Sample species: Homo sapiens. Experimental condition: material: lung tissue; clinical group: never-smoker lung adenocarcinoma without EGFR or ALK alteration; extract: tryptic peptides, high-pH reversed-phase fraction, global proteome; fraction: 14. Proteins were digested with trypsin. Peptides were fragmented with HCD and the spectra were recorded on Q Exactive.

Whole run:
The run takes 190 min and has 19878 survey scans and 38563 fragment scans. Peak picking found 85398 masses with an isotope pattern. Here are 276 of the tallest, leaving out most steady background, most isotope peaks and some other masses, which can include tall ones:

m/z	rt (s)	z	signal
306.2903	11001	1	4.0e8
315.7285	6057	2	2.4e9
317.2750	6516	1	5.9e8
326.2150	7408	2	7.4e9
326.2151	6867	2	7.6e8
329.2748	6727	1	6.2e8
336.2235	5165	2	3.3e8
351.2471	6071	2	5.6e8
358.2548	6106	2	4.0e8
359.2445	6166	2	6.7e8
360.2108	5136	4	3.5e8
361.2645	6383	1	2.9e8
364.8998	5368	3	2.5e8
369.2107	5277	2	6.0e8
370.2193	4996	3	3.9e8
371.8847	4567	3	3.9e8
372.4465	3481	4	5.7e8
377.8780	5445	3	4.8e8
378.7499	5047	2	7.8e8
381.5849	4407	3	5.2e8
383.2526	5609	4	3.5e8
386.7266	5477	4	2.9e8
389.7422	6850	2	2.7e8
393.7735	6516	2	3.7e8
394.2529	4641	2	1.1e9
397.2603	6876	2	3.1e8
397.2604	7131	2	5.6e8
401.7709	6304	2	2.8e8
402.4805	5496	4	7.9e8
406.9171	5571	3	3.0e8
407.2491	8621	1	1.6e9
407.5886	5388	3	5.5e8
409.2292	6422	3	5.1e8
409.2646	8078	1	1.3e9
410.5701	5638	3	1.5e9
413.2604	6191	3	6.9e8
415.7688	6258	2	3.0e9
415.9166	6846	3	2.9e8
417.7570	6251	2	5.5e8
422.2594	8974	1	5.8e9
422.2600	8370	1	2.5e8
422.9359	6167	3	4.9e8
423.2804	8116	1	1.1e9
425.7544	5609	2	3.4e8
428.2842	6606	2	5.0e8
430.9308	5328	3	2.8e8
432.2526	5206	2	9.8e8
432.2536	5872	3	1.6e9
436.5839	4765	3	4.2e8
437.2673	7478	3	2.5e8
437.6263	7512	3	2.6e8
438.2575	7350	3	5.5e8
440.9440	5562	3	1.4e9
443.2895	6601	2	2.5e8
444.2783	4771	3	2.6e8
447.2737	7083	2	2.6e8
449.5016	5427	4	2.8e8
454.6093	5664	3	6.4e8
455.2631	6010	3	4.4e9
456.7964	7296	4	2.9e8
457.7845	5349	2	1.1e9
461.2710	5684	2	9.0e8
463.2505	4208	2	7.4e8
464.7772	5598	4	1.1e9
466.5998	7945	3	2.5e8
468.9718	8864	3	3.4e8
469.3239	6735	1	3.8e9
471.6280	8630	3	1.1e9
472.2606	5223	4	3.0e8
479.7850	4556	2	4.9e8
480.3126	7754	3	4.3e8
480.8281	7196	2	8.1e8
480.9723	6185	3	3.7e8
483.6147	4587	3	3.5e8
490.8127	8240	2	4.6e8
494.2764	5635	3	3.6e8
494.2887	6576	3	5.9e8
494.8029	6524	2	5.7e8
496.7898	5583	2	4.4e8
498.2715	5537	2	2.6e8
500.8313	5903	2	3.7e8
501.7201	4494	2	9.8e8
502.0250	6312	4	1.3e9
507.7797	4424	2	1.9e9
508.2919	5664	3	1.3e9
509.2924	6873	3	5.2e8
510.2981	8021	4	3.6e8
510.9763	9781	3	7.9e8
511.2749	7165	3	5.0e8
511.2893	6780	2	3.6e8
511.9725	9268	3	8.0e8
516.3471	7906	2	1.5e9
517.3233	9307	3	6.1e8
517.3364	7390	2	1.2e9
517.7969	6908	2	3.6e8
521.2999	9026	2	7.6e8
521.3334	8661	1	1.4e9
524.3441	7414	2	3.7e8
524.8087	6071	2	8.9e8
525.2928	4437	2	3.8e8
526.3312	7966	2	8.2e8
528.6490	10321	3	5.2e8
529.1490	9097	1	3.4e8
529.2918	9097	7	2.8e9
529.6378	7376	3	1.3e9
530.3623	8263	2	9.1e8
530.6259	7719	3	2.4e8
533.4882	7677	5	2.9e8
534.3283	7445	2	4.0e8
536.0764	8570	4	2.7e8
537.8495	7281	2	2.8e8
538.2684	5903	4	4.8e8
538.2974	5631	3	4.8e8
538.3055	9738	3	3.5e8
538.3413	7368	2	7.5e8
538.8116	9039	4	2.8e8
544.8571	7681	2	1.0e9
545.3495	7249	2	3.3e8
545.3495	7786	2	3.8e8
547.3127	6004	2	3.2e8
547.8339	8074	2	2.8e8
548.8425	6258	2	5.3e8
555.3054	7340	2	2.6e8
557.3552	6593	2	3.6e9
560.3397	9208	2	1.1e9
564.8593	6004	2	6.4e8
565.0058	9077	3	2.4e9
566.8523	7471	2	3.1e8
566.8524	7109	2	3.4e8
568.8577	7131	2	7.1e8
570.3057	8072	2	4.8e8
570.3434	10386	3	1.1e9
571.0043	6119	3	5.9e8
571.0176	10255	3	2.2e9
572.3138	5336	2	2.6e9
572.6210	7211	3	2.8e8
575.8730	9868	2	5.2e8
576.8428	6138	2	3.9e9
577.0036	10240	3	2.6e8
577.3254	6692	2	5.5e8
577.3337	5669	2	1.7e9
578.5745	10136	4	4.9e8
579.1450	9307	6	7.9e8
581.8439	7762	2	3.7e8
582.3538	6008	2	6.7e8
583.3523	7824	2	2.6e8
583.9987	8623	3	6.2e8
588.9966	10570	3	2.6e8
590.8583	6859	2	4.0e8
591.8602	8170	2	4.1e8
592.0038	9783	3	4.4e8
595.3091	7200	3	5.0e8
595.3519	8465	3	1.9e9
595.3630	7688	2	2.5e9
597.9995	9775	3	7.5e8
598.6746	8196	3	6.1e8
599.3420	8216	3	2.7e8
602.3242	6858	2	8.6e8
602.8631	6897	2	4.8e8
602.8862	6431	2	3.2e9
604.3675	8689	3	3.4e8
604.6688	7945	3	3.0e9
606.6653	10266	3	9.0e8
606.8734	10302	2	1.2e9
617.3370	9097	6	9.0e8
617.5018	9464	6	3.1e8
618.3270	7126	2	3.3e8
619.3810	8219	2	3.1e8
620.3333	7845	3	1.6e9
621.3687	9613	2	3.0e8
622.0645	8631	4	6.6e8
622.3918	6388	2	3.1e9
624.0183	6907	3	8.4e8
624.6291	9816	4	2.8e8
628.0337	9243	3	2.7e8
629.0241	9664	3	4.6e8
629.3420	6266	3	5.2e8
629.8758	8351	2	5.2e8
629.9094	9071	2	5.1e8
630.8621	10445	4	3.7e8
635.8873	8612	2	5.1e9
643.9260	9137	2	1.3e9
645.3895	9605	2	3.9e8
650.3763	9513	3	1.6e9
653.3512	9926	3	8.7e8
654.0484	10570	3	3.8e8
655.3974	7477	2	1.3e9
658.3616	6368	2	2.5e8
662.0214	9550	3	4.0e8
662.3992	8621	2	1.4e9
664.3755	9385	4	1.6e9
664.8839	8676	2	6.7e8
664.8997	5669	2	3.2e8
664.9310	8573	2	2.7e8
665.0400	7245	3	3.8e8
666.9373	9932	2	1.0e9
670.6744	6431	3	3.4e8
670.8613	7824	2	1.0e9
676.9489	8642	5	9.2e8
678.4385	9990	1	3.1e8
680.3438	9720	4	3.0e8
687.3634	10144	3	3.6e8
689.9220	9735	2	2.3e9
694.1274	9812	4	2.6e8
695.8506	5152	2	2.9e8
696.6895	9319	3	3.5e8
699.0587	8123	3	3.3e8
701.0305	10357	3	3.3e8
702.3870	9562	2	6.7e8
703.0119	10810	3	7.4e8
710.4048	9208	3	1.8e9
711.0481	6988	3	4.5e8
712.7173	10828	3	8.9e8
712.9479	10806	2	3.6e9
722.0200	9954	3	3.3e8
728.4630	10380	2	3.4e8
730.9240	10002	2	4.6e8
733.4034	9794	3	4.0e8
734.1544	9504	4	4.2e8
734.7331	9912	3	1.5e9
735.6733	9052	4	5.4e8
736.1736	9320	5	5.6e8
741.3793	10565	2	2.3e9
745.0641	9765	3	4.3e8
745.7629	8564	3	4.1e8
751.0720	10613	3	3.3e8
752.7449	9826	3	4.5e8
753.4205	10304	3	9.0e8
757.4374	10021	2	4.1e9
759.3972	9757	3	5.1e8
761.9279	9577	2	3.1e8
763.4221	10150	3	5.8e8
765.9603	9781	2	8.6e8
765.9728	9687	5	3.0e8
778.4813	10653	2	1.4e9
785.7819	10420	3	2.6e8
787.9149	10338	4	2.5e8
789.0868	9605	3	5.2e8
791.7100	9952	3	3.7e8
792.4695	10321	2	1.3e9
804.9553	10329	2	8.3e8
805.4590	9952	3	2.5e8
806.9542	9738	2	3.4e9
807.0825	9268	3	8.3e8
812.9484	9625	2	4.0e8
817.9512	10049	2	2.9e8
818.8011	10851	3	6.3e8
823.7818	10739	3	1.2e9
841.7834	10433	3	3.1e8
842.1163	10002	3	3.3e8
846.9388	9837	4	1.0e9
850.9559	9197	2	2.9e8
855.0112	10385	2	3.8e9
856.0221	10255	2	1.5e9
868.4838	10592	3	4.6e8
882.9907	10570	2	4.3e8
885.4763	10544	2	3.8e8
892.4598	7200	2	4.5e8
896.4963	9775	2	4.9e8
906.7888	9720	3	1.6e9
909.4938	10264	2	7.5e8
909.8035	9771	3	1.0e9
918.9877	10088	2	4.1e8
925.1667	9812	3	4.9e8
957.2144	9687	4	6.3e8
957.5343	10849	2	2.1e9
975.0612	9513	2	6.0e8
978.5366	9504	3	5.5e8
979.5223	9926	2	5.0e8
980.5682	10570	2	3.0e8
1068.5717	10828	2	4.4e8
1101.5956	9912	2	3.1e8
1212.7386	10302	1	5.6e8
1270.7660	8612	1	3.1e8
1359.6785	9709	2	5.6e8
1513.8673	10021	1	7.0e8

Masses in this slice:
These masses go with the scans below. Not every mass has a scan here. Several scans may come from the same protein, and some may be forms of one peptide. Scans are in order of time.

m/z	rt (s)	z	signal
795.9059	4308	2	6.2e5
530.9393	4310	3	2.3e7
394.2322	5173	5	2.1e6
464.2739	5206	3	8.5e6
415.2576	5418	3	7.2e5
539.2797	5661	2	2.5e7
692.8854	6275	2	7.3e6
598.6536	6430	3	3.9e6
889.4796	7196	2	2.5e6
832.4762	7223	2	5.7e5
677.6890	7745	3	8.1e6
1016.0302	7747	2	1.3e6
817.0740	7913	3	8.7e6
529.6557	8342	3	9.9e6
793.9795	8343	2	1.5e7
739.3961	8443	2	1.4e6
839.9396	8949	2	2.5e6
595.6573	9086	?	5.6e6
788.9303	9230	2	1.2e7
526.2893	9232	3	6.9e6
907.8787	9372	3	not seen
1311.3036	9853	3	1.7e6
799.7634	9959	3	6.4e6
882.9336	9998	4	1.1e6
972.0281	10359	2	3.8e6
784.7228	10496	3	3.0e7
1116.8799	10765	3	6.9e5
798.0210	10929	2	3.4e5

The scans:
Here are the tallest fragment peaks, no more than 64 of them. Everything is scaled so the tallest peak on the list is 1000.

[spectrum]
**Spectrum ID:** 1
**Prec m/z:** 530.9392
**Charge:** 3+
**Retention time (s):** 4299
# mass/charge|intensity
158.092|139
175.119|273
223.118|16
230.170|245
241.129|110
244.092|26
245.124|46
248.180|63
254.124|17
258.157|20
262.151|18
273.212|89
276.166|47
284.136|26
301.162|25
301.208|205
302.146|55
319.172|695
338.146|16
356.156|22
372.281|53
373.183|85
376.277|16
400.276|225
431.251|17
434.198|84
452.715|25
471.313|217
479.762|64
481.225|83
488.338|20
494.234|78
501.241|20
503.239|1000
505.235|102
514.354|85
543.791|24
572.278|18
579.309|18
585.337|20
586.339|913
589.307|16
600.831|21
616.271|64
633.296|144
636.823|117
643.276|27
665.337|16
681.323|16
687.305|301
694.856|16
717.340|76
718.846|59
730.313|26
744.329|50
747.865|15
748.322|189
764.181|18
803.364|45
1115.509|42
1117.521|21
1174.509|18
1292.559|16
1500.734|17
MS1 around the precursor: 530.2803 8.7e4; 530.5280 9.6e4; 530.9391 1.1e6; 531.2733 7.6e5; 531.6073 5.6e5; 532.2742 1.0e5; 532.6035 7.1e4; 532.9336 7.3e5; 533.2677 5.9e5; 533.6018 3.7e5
Call: [+229.1629]-AVADTRDQADGSR (prob. 0.99)
Peak assignments: 503.239 [y9^2], 586.339 [b4], 319.172 [y3], 175.119 [y1], 230.170 [cleaved tag], 400.276 [b2], 471.313 [b3], 301.208 [b1], 748.322 [y7], 633.296 [y6], 158.092 [y1-17], 636.823 [b10^2], 505.235 [y5], 273.212 [a1], 373.183 [int DTR], 434.198 [y4], 494.234 [y9-18^2], 616.271 [y6-17], 479.762 [b7^2], 302.146 [y3-17], 372.281 [a2], 245.124 [y2-17], 244.092 [int DQ], 730.313 [y7-18], 301.162 [y3-18], 452.715 [y8^2], 543.791 [b8^2], 258.157 [int TR], 501.241 [int TRDQ], 579.309 [b9^2], 262.151 [y2], 1174.509 [y11-17], 665.337 [b11^2]

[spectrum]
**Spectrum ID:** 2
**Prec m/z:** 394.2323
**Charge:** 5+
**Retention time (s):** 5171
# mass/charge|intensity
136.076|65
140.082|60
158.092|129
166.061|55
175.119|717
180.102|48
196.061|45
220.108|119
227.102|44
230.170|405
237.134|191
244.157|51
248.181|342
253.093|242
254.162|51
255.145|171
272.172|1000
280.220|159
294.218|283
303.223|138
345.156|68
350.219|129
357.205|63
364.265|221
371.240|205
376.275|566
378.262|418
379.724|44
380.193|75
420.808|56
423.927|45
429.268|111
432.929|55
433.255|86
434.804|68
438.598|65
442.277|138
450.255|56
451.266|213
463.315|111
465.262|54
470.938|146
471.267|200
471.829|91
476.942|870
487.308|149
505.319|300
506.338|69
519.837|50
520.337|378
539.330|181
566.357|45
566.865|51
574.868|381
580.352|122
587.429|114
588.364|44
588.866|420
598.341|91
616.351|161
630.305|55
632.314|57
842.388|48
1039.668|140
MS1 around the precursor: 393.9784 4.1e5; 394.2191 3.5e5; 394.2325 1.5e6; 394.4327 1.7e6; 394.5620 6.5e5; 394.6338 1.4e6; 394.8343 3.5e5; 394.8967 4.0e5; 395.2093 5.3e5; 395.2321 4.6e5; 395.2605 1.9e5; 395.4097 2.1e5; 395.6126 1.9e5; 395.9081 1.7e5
Call: [+229.1629]-K[+229.1629]PALGNHHDPAVPR (prob. 0.99)
Peak assignments: 272.172 [y2], 476.942 [b9^3], 175.119 [y1], 588.866 [b7^2], 378.262 [b3^2], 230.170 [cleaved tag], 520.337 [b6^2], 294.218 [b1^2], 253.093 [int HD], 371.240 [y3], 539.330 [y5], 255.145 [y2-17], 1039.668 [b6], 442.277 [y4], 158.092 [y1-17], 580.352 [b7-17^2], 587.429 [b1], 463.315 [b5^2], 598.341 [b13^3], 434.804 [b4^2], 438.598 [b8^3], 254.162 [y2-18]

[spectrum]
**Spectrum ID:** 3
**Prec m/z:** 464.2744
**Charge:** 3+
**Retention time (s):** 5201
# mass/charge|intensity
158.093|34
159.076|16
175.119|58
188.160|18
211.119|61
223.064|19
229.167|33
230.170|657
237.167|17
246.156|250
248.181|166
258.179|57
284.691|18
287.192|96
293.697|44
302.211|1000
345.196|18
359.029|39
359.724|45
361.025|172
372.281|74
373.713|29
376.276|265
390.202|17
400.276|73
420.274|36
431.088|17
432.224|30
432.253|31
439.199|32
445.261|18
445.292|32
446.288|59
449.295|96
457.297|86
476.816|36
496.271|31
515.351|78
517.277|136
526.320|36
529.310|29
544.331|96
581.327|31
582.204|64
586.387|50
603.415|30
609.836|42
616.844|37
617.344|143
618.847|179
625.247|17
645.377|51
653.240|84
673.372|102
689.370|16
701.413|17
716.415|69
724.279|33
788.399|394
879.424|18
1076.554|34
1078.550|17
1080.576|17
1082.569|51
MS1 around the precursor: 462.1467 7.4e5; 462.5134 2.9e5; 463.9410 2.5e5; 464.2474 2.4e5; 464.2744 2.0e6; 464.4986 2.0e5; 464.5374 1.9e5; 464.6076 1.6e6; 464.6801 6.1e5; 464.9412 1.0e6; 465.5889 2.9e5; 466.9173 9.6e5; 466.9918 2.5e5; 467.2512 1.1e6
Call: [+229.1629]-GIGSEDARK[+229.1629] (prob. 0.95)
Peak assignments: 302.211 [y3^2], 230.170 [cleaved tag], 788.399 [b6], 376.276 [y1], 673.372 [b5], 287.192 [b1], 544.331 [b4], 457.297 [b3], 515.351 [y2-17], 372.281 [a2], 400.276 [b2], 258.179 [y2-17^2], 645.377 [a5], 586.387 [y3-17], 359.724 [y4^2], 293.697 [y3-17^2], 526.320 [b4-18], 496.271 [y7^2], 603.415 [y3], 701.413 [y4-17]

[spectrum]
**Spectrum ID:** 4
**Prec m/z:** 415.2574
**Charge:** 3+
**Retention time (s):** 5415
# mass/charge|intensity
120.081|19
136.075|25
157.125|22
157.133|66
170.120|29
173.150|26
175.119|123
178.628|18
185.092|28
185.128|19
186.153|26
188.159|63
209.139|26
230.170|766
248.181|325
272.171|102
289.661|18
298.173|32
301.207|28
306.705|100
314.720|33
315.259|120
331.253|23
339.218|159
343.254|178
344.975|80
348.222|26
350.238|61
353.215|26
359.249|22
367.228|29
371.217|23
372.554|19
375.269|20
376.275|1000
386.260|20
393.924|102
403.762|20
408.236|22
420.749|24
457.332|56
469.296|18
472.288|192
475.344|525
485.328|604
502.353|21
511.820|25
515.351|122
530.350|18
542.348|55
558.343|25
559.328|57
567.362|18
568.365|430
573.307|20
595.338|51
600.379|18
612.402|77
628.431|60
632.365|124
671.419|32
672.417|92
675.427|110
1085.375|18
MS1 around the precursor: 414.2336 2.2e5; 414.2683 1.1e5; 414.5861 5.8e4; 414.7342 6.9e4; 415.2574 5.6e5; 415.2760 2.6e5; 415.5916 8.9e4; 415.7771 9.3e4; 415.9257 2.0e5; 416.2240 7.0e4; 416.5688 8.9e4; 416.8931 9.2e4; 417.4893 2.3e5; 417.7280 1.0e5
Call: [+229.1629]-IAAM[+15.9949]HVK[+229.1629] (prob. 0.65)
Peak assignments: 376.275 [y1], 230.170 [cleaved tag], 485.328 [b3], 475.344 [y2], 568.365 [b4-64], 343.254 [b1], 632.365 [b4], 315.259 [a1], 393.924 [p-64^3], 306.705 [y3^2], 612.402 [y3], 457.332 [a3], 359.249 [y1-17]

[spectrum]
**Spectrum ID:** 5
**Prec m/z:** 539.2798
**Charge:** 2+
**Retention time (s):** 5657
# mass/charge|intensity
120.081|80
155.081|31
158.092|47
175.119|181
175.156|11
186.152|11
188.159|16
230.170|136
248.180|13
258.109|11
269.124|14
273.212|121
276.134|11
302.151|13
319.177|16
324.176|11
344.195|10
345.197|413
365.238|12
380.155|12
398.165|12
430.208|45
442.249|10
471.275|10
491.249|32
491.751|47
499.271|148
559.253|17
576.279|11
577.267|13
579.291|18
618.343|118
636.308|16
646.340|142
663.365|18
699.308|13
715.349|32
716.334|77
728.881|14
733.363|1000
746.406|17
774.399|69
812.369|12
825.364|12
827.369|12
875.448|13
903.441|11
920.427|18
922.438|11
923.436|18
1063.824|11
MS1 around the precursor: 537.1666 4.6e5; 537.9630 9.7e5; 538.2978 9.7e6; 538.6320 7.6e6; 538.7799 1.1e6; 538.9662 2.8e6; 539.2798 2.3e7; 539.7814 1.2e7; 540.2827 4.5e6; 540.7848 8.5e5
Call: [+229.1629]-DPGFQER (prob. 0.99)
Peak assignments: 733.363 [y6], 345.197 [b1], 175.119 [y1], 499.271 [b3], 646.340 [b4], 230.170 [cleaved tag], 618.343 [a4], 120.081 [imm(F)], 716.334 [y6-17], 774.399 [b5], 158.092 [y1-17], 430.208 [int PGFQ], 715.349 [y6-18], 155.081 [int PG], 579.291 [y4], 746.406 [a5], 559.253 [int PGFQE], 636.308 [y5], 875.448 [a6], 302.151 [int PGF], 903.441 [b6], 258.109 [int QE], 276.134 [int FQ], 442.249 [b2], 471.275 [a3]

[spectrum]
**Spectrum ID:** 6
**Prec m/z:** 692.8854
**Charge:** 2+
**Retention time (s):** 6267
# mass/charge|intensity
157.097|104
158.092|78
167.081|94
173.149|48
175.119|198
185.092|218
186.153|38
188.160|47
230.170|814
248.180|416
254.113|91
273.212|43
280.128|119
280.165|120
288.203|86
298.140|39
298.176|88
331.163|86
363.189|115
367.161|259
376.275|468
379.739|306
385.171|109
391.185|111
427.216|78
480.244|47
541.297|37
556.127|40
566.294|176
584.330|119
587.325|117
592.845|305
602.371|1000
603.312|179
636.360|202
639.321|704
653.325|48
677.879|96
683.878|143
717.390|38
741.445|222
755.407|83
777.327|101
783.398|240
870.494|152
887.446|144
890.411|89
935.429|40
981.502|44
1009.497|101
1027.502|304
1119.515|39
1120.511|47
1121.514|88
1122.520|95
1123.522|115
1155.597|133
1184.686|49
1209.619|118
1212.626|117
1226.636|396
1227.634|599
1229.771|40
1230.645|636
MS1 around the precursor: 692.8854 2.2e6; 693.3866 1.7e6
Call: [+42.0106]-ASPSLERPEK[+229.1629] (prob. 0.99)
Peak assignments: 602.371 [y3], 230.170 [cleaved tag], 376.275 [y1], 592.845 [y8^2], 367.161 [b4-18], 783.398 [b7], 741.445 [y4-17], 636.360 [y9^2], 870.494 [y5-17], 683.878 [p-18^2], 280.165 [int PSL-18], 280.128 [b3-18], 584.330 [y8-17^2], 385.171 [b4], 1009.497 [b9], 298.176 [int PSL], 755.407 [a7], 427.216 [int PSLE], 1184.686 [y8], 480.244 [b5-18], 981.502 [a9], 298.140 [b3]

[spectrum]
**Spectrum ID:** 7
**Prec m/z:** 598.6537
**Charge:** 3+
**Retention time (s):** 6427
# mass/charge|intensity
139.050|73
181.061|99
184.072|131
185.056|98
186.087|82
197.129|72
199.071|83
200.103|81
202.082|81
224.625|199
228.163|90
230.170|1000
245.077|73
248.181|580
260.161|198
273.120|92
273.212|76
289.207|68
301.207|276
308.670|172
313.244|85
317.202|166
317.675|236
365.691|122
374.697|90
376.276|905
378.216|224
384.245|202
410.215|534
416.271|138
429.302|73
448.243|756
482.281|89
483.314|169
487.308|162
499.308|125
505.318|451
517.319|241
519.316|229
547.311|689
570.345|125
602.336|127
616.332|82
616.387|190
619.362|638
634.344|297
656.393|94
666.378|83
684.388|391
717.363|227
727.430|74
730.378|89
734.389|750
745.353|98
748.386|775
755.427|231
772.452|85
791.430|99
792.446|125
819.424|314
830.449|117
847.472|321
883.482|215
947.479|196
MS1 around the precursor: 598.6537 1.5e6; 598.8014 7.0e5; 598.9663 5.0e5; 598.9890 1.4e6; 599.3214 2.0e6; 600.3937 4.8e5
Call: [+229.1629]-AM[+15.9949]VSNAQLDNEK[+229.1629] (prob. 0.99)
Peak assignments: 230.170 [cleaved tag], 376.276 [y1], 748.386 [b5], 448.243 [b2], 734.389 [y4], 547.311 [b3], 619.362 [y3], 505.318 [y2], 684.388 [b5-64], 847.472 [y5], 819.424 [b6], 634.344 [b4], 301.207 [b1], 755.427 [b6-64], 519.316 [a3], 717.363 [y4-17], 883.482 [b7-64], 384.245 [b2-64], 947.479 [b7], 483.314 [b3-64], 487.308 [y2-18], 184.072 [int SN-18], 602.336 [y3-17], 570.345 [b4-64], 830.449 [y5-17], 791.430 [a6], 273.120 [int SNA], 730.378 [b5-18], 186.087 [int NA], 616.332 [b4-18], 200.103 [int AQ], 202.082 [int SN], 273.212 [a1]

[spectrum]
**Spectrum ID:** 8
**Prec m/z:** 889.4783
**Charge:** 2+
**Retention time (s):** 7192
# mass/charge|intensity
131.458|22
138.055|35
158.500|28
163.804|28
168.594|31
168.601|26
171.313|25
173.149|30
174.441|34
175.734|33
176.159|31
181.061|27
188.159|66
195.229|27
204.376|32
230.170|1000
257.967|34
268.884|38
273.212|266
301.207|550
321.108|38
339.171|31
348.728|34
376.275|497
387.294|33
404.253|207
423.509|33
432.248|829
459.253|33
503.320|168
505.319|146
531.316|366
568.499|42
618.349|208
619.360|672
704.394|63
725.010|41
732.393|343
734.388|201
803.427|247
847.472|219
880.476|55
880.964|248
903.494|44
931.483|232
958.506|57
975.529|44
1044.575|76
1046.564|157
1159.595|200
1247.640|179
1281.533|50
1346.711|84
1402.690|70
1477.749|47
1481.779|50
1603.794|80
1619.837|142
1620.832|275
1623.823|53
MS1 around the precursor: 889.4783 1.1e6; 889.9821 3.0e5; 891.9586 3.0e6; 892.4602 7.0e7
Compared with scan 7, the neutral mass is about 16.00 Da lighter. Shared peaks include that scan's b1, y1, y2, y3, y4 and y5. Moved by the same mass: scan 7's b2 to 432.248, b3 to 531.316, b4 to 618.349, b5 to 732.393, b6 to 803.427.
Call: [+229.1629]-AMVSNAQLDNEK[+229.1629] (prob. 0.99)
Peak assignments: 230.170 [cleaved tag], 432.248 [b2], 619.360 [y3], 301.207 [b1], 376.275 [y1], 531.316 [b3], 732.393 [b5], 273.212 [a1], 880.964 [p-17^2], 803.427 [b6], 931.483 [b7], 847.472 [y5], 618.349 [b4], 404.253 [a2], 734.388 [y4], 1159.595 [b9], 1247.640 [y9], 503.320 [a3], 1046.564 [y7], 505.319 [y2], 1346.711 [y10], 1044.575 [b8], 1402.690 [b11], 704.394 [a5], 958.506 [y6-17], 880.476 [p-18^2], 1477.749 [y11], 975.529 [y6], 903.494 [a7]

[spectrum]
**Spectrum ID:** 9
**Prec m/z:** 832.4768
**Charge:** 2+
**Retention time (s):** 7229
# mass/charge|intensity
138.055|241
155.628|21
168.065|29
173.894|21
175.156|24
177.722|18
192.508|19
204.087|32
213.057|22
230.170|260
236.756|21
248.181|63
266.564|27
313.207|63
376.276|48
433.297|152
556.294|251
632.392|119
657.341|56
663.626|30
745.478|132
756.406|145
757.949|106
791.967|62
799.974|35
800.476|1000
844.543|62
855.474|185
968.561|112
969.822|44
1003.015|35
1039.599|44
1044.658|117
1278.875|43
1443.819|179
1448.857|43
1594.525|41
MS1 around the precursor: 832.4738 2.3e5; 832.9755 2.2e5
Call: [+229.1629]-M[+15.9949]QDTVVLAQGK[+229.1629] (prob. 0.90)
Peak assignments: 800.476 [p-64^2], 230.170 [cleaved tag], 556.294 [b3-64], 855.474 [b6-64], 433.297 [y2], 756.406 [b5-64], 745.478 [y5], 632.392 [y4], 1044.658 [y8], 968.561 [b7-64], 844.543 [y6], 657.341 [b4-64], 376.276 [y1], 1039.599 [b8-64]

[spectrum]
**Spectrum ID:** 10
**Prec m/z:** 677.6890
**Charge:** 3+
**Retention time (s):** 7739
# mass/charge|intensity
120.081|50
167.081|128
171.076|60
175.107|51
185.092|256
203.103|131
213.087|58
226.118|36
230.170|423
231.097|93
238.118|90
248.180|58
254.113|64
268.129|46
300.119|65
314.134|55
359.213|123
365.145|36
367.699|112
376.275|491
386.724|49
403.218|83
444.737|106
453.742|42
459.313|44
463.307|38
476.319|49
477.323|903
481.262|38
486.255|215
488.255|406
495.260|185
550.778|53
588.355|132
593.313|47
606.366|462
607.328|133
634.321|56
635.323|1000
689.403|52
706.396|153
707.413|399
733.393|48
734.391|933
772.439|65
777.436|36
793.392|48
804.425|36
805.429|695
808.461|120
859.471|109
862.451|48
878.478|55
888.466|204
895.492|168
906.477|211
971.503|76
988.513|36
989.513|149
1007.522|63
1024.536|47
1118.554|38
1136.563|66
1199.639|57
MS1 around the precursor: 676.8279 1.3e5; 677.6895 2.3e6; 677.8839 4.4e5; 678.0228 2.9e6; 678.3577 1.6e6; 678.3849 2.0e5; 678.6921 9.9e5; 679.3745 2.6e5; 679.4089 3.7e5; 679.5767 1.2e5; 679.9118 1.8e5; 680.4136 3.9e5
Call: [+229.1629]-EEFVATTESTTETK[+229.1629] (prob. 0.99)
Peak assignments: 635.323 [b3], 734.391 [b4], 477.323 [y2], 805.429 [b5], 376.275 [y1], 606.366 [y3], 230.170 [cleaved tag], 488.255 [b2], 707.413 [y4], 185.092 [int TT-18], 906.477 [b6], 888.466 [b6-18], 895.492 [y6], 706.396 [a4], 989.513 [b7-18], 607.328 [a3], 588.355 [y3-18], 203.103 [int TT], 359.213 [b1], 808.461 [y5], 231.097 [int TE], 1136.563 [b8], 1007.522 [b7], 213.087 [int TE-18], 878.478 [a6], 689.403 [y4-18], 175.107 [int TT-28], 120.081 [imm(F)], 1024.536 [y7], 459.313 [y2-18], 1118.554 [b8-18], 777.436 [a5]

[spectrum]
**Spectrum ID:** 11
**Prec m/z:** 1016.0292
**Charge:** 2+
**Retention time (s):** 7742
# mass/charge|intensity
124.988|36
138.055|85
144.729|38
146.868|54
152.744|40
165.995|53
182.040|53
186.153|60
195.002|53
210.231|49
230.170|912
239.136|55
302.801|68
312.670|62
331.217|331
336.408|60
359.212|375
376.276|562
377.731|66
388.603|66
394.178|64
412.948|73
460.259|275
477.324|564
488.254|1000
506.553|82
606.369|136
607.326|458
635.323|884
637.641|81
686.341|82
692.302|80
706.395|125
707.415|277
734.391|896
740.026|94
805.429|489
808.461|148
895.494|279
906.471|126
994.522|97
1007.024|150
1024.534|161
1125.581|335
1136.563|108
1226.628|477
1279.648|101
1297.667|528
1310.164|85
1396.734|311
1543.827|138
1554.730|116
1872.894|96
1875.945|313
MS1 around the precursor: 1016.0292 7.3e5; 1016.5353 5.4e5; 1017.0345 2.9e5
Same neutral mass as scan 10, at another charge and at about the same time. Recurring here: scan 10's b8, y1, y2, y3, y4, y5, y6 and y7.
Call: [+229.1629]-EEFVATTESTTETK[+229.1629] (prob. 0.99)
Peak assignments: 488.254 [b2], 230.170 [cleaved tag], 734.391 [b4], 635.323 [b3], 477.324 [y2], 376.276 [y1], 1297.667 [y10], 805.429 [b5], 1226.628 [y9], 607.326 [a3], 359.212 [b1], 1125.581 [y8], 331.217 [a1], 1396.734 [y11], 895.494 [y6], 707.415 [y4], 460.259 [a2], 1024.534 [y7], 1007.024 [p-18^2], 808.461 [y5], 606.369 [y3], 906.471 [b6], 706.395 [a4], 1554.730 [b12], 1136.563 [b8], 1279.648 [y10-18]

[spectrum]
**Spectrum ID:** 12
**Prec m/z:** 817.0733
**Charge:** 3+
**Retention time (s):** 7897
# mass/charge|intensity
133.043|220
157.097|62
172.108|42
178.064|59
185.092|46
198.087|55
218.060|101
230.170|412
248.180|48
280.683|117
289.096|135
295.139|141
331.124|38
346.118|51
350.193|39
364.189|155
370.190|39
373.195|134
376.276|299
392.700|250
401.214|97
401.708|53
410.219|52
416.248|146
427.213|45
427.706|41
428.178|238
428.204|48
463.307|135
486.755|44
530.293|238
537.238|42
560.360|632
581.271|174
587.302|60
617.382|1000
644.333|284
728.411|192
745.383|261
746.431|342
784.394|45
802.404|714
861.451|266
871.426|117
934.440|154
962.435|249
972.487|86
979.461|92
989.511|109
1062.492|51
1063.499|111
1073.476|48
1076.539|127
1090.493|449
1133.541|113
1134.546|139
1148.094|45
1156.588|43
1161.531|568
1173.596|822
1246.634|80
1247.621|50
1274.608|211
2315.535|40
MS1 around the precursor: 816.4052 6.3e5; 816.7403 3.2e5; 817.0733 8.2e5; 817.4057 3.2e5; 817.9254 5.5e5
Call: [+229.1629]-WNNTGC[+57.0215]QALPSQDEGPSK[+229.1629] at M+2 (prob. 0.99)
Peak assignments: 617.382 [y4], 1173.596 [y9], 802.404 [b5], 560.360 [y3], 1161.531 [b8], 1090.493 [b7], 230.170 [cleaved tag], 746.431 [y5], 376.276 [y1], 644.333 [b3], 861.451 [y6], 745.383 [b4], 962.435 [b6], 530.293 [b2], 428.178 [int PSQD], 133.043 [imm(C(cam))], 1274.608 [b9], 728.411 [y5-18], 934.440 [a6], 416.248 [b1], 1134.546 [a8 13C], 289.096 [int C[+57.0215]Q], 463.307 [y2], 1076.539 [y8], 280.683 [y3^2], 1133.541 [a8], 1063.499 [a7 13C], 989.511 [y7], 218.060 [int GC[+57.0215]], 972.487 [y7-17], 157.097 [int PS-28], 587.302 [y9^2], 346.118 [int GC[+57.0215]Q], 1062.492 [a7], 1073.476 [b7-17], 185.092 [int PS], 784.394 [b5-18], 331.124 [int SQD]

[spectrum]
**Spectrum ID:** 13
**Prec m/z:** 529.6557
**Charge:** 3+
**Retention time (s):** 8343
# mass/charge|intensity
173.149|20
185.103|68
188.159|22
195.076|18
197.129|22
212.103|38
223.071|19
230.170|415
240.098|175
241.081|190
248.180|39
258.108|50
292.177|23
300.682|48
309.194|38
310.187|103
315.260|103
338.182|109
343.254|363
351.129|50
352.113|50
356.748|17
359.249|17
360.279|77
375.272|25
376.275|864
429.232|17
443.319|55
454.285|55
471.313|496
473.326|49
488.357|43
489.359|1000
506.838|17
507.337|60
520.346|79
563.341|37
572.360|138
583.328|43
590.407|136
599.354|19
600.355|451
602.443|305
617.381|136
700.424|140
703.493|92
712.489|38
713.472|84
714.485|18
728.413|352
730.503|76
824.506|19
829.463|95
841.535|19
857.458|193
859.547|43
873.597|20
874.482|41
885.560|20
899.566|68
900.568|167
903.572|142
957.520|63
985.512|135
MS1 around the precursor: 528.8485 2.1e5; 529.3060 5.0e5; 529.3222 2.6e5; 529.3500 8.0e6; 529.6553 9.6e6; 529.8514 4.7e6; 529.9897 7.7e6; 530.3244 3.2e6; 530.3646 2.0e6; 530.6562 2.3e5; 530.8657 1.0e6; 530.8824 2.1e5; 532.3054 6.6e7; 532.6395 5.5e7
Call: [+229.1629]-LQEQEQLLK[+229.1629] (prob. 0.99)
Peak assignments: 489.359 [y2], 376.275 [y1], 471.313 [b2], 600.355 [b3], 230.170 [cleaved tag], 343.254 [b1], 728.413 [b4], 602.443 [y3], 857.458 [b5], 240.098 [int QE-18], 572.360 [a3], 985.512 [b6], 315.260 [a1], 829.463 [a5], 713.472 [y4-17], 730.503 [y4], 957.520 [a6], 454.285 [b2-17], 443.319 [a2], 258.108 [int QE], 859.547 [y5], 583.328 [b3-17], 712.489 [y4-18], 841.535 [y5-18], 359.249 [y1-17]

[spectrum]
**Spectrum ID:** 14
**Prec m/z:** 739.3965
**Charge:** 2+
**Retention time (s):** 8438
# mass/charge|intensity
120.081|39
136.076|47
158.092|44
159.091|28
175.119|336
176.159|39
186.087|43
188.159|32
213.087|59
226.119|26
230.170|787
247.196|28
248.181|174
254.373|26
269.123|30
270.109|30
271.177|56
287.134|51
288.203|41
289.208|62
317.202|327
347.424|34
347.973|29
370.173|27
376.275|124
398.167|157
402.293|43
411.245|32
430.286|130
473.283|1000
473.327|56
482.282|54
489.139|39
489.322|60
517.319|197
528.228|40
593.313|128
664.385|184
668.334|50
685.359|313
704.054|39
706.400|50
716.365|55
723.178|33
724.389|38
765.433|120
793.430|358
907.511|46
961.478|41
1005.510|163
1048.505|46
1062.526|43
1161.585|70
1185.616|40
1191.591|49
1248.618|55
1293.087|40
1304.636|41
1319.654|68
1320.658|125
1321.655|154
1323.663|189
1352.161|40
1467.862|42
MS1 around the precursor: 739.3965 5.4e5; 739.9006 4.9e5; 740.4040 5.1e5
Call: [+229.1629]-SLSFEPDGQIR (prob. 0.99)
Peak assignments: 473.283 [y4], 230.170 [cleaved tag], 793.430 [b5], 175.119 [y1], 317.202 [b1], 685.359 [y6], 517.319 [b3], 664.385 [b4], 1005.510 [b7], 398.167 [int PDGQ], 430.286 [b2], 765.433 [a5], 1161.585 [y10], 289.208 [a1], 489.322 [a3], 213.087 [int PD], 271.177 [y2-17], 668.334 [y6-17], 1048.505 [y9], 158.092 [y1-17], 186.087 [int GQ], 402.293 [a2], 1062.526 [b8], 961.478 [y8], 288.203 [y2], 120.081 [imm(F)], 270.109 [int PDG]

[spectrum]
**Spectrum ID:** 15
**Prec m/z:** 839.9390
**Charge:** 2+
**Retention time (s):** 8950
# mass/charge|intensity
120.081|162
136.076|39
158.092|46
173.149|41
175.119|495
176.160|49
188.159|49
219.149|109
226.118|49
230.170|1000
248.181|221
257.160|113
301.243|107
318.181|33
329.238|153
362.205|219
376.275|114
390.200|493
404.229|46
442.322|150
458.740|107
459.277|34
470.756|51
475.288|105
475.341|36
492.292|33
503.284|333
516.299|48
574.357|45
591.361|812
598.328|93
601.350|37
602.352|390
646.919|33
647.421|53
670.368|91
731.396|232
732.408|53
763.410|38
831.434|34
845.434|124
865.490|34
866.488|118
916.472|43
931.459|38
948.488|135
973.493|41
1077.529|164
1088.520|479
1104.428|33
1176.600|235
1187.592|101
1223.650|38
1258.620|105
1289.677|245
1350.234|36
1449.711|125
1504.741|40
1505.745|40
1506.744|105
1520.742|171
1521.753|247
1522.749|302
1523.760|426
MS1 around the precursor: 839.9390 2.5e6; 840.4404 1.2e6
Call: [+229.1629]-C[+57.0215]LVENAGDVAFVR (prob. 0.99)
Peak assignments: 230.170 [cleaved tag], 591.361 [y5], 175.119 [y1], 390.200 [b1], 1088.520 [b8], 602.352 [b3], 503.284 [b2], 1289.677 [y12], 1176.600 [y11], 731.396 [b4], 362.205 [a1], 1077.529 [y10], 120.081 [imm(F)], 948.488 [y9], 845.434 [b5], 257.160 [y2-17], 475.288 [a2], 1258.620 [b10], 1187.592 [b9], 404.229 [y3-17], 158.092 [y1-17], 574.357 [a3], 916.472 [b6], 973.493 [b7], 931.459 [y9-17], 763.410 [y7], 831.434 [p-17^2], 318.181 [int VAF], 492.292 [y4]

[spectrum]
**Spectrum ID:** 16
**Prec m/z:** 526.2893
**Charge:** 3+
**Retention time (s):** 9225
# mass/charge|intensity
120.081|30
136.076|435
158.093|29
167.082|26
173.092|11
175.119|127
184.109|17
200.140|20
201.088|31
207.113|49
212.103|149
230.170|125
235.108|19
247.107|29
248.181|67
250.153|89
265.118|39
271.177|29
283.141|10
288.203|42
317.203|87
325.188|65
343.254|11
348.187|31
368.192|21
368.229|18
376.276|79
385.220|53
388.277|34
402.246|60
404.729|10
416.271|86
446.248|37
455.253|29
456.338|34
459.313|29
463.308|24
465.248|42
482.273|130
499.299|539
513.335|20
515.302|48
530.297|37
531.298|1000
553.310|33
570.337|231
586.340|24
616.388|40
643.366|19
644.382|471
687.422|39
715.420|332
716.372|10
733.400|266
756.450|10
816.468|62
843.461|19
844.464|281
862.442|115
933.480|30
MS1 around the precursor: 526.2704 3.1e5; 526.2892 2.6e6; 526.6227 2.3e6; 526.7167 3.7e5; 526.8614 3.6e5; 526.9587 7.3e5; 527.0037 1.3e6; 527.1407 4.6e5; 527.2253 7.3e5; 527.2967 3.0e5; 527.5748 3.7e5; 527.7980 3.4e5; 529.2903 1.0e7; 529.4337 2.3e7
Call: [+229.1629]-SVDLAEYAPNLR (prob. 0.99)
Peak assignments: 531.298 [b3], 499.299 [y4], 644.382 [b4], 136.076 [imm(Y)], 715.420 [b5], 844.464 [b6], 733.400 [y6], 570.337 [y5], 212.103 [int PN], 482.273 [y4-17], 175.119 [y1], 230.170 [cleaved tag], 862.442 [y7], 250.153 [y4^2], 317.203 [b1], 416.271 [b2], 325.188 [int PNL], 816.468 [a6], 402.246 [y3], 385.220 [y3-17], 207.113 [int YA-28], 288.203 [y2], 616.388 [a4], 687.422 [a5], 388.277 [a2], 553.310 [y5-17], 201.088 [int AE], 933.480 [y8], 271.177 [y2-17], 158.093 [y1-17], 235.108 [int YA], 184.109 [int PN-28], 173.092 [int AE-28], 716.372 [y6-17], 283.141 [int APN]

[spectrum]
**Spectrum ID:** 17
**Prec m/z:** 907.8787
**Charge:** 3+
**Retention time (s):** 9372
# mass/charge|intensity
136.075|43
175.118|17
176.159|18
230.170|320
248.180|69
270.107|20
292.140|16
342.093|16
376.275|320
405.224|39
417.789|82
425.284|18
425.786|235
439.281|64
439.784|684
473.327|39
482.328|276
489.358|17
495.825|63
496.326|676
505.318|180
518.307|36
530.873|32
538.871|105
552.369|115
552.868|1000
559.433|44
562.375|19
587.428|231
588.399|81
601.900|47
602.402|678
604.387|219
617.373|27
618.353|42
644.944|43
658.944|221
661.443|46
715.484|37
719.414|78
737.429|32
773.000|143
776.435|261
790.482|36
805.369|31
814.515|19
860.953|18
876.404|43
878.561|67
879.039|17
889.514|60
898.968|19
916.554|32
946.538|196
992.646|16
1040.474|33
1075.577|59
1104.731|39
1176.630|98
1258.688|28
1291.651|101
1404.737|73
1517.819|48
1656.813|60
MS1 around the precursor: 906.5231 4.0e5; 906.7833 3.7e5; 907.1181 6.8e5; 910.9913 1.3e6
Call: [+229.1629]-K[+229.1629]PGHILVLLDTEGLGDVEK[+229.1629] at M+1 (prob. 0.99)
Peak assignments: 552.868 [b6^2], 439.784 [b4^2], 602.402 [b7^2], 496.326 [b5^2], 376.275 [y1], 230.170 [cleaved tag], 776.435 [y5], 587.428 [b1], 658.944 [b8^2], 604.387 [y3], 946.538 [y7], 505.318 [y2], 773.000 [b10^2], 1291.651 [y10], 1176.630 [y9], 719.414 [y4], 1404.737 [y11], 878.561 [b4], 889.514 [y6], 1075.577 [y8], 1517.819 [y12], 559.433 [a1], 405.224 [int PGHI], 1104.731 [b6], 715.484 [b9^2], 518.307 [int PGHIL], 916.554 [b13^2], 617.373 [int PGHILV], 814.515 [b11-18^2], 879.039 [b12-18^2], 292.140 [int PGH]

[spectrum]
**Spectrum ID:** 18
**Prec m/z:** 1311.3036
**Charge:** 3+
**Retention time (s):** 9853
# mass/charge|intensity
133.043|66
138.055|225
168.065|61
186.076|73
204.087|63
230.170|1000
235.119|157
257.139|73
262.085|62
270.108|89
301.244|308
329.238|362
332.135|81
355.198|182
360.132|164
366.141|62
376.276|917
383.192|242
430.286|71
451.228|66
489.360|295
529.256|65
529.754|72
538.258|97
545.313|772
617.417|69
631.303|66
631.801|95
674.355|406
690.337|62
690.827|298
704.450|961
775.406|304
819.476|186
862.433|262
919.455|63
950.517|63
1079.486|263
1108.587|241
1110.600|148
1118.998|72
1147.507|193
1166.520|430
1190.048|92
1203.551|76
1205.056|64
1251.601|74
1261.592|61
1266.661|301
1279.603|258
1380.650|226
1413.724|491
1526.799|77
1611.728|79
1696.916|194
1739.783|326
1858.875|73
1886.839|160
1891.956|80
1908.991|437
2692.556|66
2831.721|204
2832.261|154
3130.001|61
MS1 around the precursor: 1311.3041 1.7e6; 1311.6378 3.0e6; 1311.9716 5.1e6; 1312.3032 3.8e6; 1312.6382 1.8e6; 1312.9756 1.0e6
Call: [+229.1629]-VTDETSGC[+57.0215]SLTC[+57.0215]AQFHPDGLIFGTGTMDSQIK[+229.1629] (prob. 0.99)
Peak assignments: 230.170 [cleaved tag], 704.450 [y4], 376.276 [y1], 545.313 [b3], 1413.724 [y11], 1908.991 [y16], 1166.520 [b9], 674.355 [b4], 329.238 [b1], 1739.783 [b14], 301.244 [a1], 775.406 [b5], 1266.661 [y10], 489.360 [y2], 1079.486 [b8], 862.433 [b6], 1279.603 [b10], 383.192 [int PDGL], 1108.587 [y8], 1380.650 [b11], 1696.916 [y14], 819.476 [y5], 360.132 [int C[+57.0215]AQ], 1886.839 [b15], 235.119 [int HP], 270.108 [int PDG], 1891.956 [y16-17], 1611.728 [b13], 1526.799 [y12], 1203.551 [b20^2], 1251.601 [a10], 430.286 [b2], 617.417 [y3], 133.043 [imm(C(cam))], 950.517 [y6], 919.455 [b7], 262.085 [int TC[+57.0215]], 1261.592 [b10-18]

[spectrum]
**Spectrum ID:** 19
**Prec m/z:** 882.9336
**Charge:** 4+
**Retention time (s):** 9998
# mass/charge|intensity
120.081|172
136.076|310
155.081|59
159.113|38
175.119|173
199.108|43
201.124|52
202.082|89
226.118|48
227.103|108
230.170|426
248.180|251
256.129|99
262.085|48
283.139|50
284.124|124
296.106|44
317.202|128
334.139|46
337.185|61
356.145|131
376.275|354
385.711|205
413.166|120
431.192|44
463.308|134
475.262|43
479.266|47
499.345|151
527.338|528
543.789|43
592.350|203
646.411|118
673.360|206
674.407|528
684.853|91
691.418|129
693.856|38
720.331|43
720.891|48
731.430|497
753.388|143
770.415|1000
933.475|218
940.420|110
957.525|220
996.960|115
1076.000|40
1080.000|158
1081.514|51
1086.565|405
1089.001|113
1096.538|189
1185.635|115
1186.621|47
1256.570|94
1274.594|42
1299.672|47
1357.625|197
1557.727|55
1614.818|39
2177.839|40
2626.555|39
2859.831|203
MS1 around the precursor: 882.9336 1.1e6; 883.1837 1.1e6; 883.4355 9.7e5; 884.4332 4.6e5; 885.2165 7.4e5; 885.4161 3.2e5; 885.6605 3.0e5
Call: [+229.1629]-SPIFGPEEVNSVEGNSVSITC[+57.0215]YYPPTSVNR (prob. 0.99)
Peak assignments: 770.415 [y7], 674.407 [b4], 527.338 [b3], 731.430 [b5], 230.170 [cleaved tag], 1086.565 [b8], 136.076 [imm(Y)], 957.525 [b7], 933.475 [y8], 673.360 [y6], 385.711 [y7^2], 1357.625 [y11], 1096.538 [y9], 175.119 [y1], 120.081 [imm(F)], 499.345 [a3], 753.388 [y7-17], 356.145 [int PEE], 317.202 [b1], 284.124 [int GPE], 413.166 [int GPEE], 646.411 [a4], 1185.635 [b9], 227.103 [int PE], 1256.570 [y10], 202.082 [int NS], 337.185 [y6^2], 155.081 [int GP], 1557.727 [y13], 201.124 [int SI], 262.085 [int TC[+57.0215]], 1299.672 [b10], 431.192 [int FGPE], 199.108 [int PT], 475.262 [y4], 1614.818 [b13]

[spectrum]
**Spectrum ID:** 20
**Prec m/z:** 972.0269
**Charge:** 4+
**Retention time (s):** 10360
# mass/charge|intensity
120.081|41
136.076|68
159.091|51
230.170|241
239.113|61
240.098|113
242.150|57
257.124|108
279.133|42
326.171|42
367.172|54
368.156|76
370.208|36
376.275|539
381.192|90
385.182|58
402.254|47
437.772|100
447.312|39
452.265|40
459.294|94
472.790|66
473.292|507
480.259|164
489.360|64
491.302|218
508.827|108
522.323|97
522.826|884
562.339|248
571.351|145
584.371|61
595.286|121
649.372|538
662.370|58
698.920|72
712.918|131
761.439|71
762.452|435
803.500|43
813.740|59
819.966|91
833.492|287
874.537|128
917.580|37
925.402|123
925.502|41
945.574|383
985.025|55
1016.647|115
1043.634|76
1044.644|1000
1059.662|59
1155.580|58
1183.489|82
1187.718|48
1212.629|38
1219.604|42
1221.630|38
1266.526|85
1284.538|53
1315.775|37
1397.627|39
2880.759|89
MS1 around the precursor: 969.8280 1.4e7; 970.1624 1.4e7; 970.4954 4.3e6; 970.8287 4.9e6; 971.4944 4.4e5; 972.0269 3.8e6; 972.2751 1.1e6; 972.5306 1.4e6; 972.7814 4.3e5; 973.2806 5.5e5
Call: [+229.1629]-K[+229.1629]SEAAVPPWVDTNDEETIQQQILALSADK[+229.1629] at M+1 (prob. 0.90)
Peak assignments: 1044.644 [b6], 522.826 [b6^2], 376.275 [y1], 649.372 [y4], 473.292 [b5^2], 762.452 [y5], 945.574 [b5], 833.492 [y6], 562.339 [y3], 230.170 [cleaved tag], 491.302 [y2], 480.259 [int VPPW], 571.351 [b7^2], 712.918 [b9^2], 874.537 [b4], 595.286 [int PPWVD], 1016.647 [a6], 257.124 [int QQ], 437.772 [b4^2], 819.966 [b11^2], 381.192 [int PPW], 1059.662 [y8], 385.182 [int QQQ], 1155.580 [b17-18^2], 242.150 [int IQ], 985.025 [b14^2], 159.091 [imm(W)], 1187.718 [y9], 402.254 [b3^2], 803.500 [b3], 1221.630 [y20-18^2], 1212.629 [b18-17^2], 1315.775 [y10], 917.580 [a5], 370.208 [int IQQ]

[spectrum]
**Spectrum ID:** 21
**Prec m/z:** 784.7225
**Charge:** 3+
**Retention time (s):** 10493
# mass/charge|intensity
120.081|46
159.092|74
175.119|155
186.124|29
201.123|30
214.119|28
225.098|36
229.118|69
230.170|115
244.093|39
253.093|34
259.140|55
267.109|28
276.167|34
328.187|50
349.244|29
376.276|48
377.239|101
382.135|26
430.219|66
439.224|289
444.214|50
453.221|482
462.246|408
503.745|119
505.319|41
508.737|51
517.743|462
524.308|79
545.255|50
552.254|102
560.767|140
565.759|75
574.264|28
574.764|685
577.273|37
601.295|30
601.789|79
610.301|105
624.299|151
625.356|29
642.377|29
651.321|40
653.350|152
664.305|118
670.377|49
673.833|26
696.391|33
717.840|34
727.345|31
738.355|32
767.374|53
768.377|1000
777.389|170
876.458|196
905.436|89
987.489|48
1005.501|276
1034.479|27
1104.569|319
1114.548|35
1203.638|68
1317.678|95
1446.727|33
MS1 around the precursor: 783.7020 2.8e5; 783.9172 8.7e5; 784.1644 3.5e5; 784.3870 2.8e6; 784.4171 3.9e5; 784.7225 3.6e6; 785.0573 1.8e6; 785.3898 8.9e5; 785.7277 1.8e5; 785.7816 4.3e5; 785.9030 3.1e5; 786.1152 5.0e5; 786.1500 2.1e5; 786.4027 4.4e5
Call: [+229.1629]-FFEDHENVVEVLSDWTR at M+1 (prob. 0.99)
Peak assignments: 768.377 [b4], 574.764 [b7^2], 453.221 [b5^2], 517.743 [b6^2], 462.246 [y3], 1104.569 [y9], 1005.501 [y8], 876.458 [y7], 777.389 [y6], 175.119 [y1], 653.350 [b3], 624.299 [b8^2], 664.305 [y5], 230.170 [cleaved tag], 377.239 [b1], 1317.678 [y11], 905.436 [b5], 524.308 [b2], 565.759 [b7-18^2], 159.092 [imm(W)], 229.118 [int VE], 1203.638 [y10], 430.219 [y7-17^2], 259.140 [y2-17], 508.737 [b6-18^2], 444.214 [b5-18^2], 328.187 [int VVE], 987.489 [y8-18], 120.081 [imm(F)], 244.093 [int EN], 577.273 [y4], 225.098 [int DH-28], 253.093 [int DH], 276.167 [y2], 1446.727 [y12], 738.355 [b10^2], 201.123 [int LS], 349.244 [a1], 625.356 [a3], 186.124 [int NV-28], 267.109 [int HE], 214.119 [int NV], 1034.479 [b6], 382.135 [int EDH], 673.833 [b9^2]

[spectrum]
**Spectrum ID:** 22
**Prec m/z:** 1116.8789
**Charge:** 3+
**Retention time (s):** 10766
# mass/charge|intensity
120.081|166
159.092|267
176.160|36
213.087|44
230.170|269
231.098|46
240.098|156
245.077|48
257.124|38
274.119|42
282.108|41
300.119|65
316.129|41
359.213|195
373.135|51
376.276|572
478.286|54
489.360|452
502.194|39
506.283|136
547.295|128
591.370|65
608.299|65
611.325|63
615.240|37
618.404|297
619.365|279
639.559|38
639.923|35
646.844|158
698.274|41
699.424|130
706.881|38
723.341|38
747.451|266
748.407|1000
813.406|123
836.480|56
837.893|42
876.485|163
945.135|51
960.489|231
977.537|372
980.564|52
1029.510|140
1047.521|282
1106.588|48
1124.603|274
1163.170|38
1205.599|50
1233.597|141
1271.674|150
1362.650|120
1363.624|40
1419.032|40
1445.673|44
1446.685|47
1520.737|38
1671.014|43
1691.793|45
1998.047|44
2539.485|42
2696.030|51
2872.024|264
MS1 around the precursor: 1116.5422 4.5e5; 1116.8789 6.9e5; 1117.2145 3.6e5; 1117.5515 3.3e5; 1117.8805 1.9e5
Call: [+229.1629]-EFLEPDSWETLDQ[+0.9840]QQFFTEEELK[+229.1629] at M+1 (prob. 0.30); else [+229.1629]-EFLEPDSWETLDQQ[+0.9840]QFFTEEELK[+229.1629] at M+1 (prob. 0.25); else [+229.1629]-EFLEPDSWETLDQQQ[+0.9840]FFTEEELK[+229.1629] at M+1 (prob. 0.25); else [+229.1629]-EFLEPDSWETLDQQQFFTEEELK[+229.1629] at M+2 (prob. 0.10)
A deamidated peptide is hard to tell from a heavier isotope of the unmodified one.
Peak assignments for the first candidate: 748.407 [b4], 376.276 [y1], 489.360 [y2], 977.537 [y6], 618.404 [y3], 1047.521 [b7], 619.365 [b3], 1124.603 [y7], 230.170 [cleaved tag], 159.092 [imm(W)], 747.451 [y4], 960.489 [b6], 359.213 [b1], 120.081 [imm(F)], 876.485 [y5], 1271.674 [y8], 1233.597 [b8], 1029.510 [b7-18], 506.283 [b2], 1362.650 [b9], 300.119 [int PDS], 591.370 [a3], 478.286 [a2], 373.135 [int DQ[+0.9840]Q], 1205.599 [a8], 245.077 [int DQ[+0.9840]], 1106.588 [y7-18], 1446.685 [b10-18 13C], 231.098 [int ET], 1691.793 [b12], 213.087 [int PD], 1445.673 [b10-18], 274.119 [int SW], 316.129 [int WE], 282.108 [int PDS-18], 257.124 [int QQ], 615.240 [int PDSWE]

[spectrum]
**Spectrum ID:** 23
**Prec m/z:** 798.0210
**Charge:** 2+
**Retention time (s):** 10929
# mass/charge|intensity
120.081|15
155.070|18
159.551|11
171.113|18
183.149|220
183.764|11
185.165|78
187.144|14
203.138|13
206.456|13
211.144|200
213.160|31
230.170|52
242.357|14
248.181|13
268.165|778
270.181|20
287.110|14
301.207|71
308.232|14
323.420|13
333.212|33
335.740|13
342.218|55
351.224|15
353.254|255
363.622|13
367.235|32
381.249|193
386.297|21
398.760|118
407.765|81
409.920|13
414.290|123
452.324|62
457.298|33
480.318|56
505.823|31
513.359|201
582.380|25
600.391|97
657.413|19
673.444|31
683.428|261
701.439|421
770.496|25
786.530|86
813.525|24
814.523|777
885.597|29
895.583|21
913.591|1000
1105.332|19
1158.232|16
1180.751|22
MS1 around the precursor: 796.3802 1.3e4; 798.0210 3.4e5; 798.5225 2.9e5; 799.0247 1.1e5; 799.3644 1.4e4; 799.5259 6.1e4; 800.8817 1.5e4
Call: [+229.1629]-ALVSTLVPLGLVLA (prob. 0.99)
Peak assignments: 913.591 [b7], 268.165 [int PLG], 814.523 [b6], 701.439 [b5], 683.428 [b5-18], 183.149 [int PL-28], 513.359 [b3], 211.144 [int PL], 381.249 [int PLGL], 414.290 [b2], 600.391 [b4], 786.530 [a6], 185.165 [int LV-28], 301.207 [b1], 480.318 [int PLGLV], 230.170 [cleaved tag], 367.235 [int VPLG], 673.444 [a5], 213.160 [int LV], 885.597 [a7], 582.380 [b4-18], 1180.751 [b10], 895.583 [b7-18], 386.297 [a2], 270.181 [int GLV], 171.113 [int LG], 203.138 [y2]

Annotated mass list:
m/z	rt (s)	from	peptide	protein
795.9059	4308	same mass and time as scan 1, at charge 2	[+229.1629]-AVADTRDQADGSR	PIGR
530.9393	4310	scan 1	[+229.1629]-AVADTRDQADGSR	PIGR
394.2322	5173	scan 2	[+229.1629]-K[+229.1629]PALGNHHDPAVPR	APBB1IP
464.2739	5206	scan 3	[+229.1629]-GIGSEDARK[+229.1629]	CFDP1
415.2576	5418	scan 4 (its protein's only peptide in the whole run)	[+229.1629]-IAAM[+15.9949]HVK[+229.1629] (uncertain)	PAPOLA, if the peptide is right (rests on one peptide)
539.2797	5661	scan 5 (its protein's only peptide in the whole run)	[+229.1629]-DPGFQER	DPP7 (rests on one peptide)
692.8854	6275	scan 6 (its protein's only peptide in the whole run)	[+42.0106]-ASPSLERPEK[+229.1629]	KRR1 (rests on one peptide)
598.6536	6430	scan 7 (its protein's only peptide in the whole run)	[+229.1629]-AM[+15.9949]VSNAQLDNEK[+229.1629]	LRRFIP1 (or a close relative) (rests on one peptide)
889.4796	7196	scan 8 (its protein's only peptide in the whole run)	[+229.1629]-AMVSNAQLDNEK[+229.1629]	LRRFIP1 (or a close relative) (rests on one peptide)
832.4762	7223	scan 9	[+229.1629]-M[+15.9949]QDTVVLAQGK[+229.1629]	PPFIBP1
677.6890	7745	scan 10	[+229.1629]-EEFVATTESTTETK[+229.1629]	PIGR
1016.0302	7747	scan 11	[+229.1629]-EEFVATTESTTETK[+229.1629]	PIGR
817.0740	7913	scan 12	[+229.1629]-WNNTGC[+57.0215]QALPSQDEGPSK[+229.1629] at M+2	PIGR
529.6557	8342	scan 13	[+229.1629]-LQEQEQLLK[+229.1629]	GBP1
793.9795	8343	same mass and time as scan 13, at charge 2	[+229.1629]-LQEQEQLLK[+229.1629]	GBP1
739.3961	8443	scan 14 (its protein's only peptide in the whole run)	[+229.1629]-SLSFEPDGQIR	DCBLD1 (rests on one peptide)
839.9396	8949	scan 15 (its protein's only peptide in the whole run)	[+229.1629]-C[+57.0215]LVENAGDVAFVR	MELTF (rests on one peptide)
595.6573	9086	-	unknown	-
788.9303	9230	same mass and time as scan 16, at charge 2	[+229.1629]-SVDLAEYAPNLR	PPFIBP1 (or a close relative)
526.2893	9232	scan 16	[+229.1629]-SVDLAEYAPNLR	PPFIBP1 (or a close relative)
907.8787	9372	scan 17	[+229.1629]-K[+229.1629]PGHILVLLDTEGLGDVEK[+229.1629] at M+1	GBP1
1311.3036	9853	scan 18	[+229.1629]-VTDETSGC[+57.0215]SLTC[+57.0215]AQFHPDGLIFGTGTMDSQIK[+229.1629]	PRPF19
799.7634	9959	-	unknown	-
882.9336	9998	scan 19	[+229.1629]-SPIFGPEEVNSVEGNSVSITC[+57.0215]YYPPTSVNR	PIGR
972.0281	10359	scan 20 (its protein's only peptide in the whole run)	[+229.1629]-K[+229.1629]SEAAVPPWVDTNDEETIQQQILALSADK[+229.1629] at M+1	SYAP1 (rests on one peptide)
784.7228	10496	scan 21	[+229.1629]-FFEDHENVVEVLSDWTR at M+1	APBB1IP
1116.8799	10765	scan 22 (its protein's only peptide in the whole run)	[+229.1629]-EFLEPDSWETLDQ[+0.9840]QQFFTEEELK[+229.1629] at M+1 (uncertain)	NUCB2 (rests on one peptide)
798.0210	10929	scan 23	[+229.1629]-ALVSTLVPLGLVLA	PIGR

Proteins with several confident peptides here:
- Scans 1, 10, 11, 12, 19 and 23: 5 peptides of Polymeric immunoglobulin receptor (PIGR, P01833). These scans cover residues 20-49, 498-515, 610-622, 639-652 and 713-726 of its 764 residues.
- Scans 2 and 21: 2 peptides of Amyloid beta A4 precursor protein-binding family B member 1-interacting protein (APBB1IP, Q7Z5R6). These scans cover residues 233-249 and 494-507 of its 666 residues.
- Scans 9 and 16: 2 peptides of Liprin-beta-1 (PPFIBP1, Q86W92). These scans cover residues 339-349 and 818-829 of its 1011 residues. 1 of the peptides could also come from a close relative.
- Scans 13 and 17: 2 peptides of Guanylate-binding protein 1 (GBP1, P32455). These scans cover residues 88-106 and 554-562 of its 592 residues.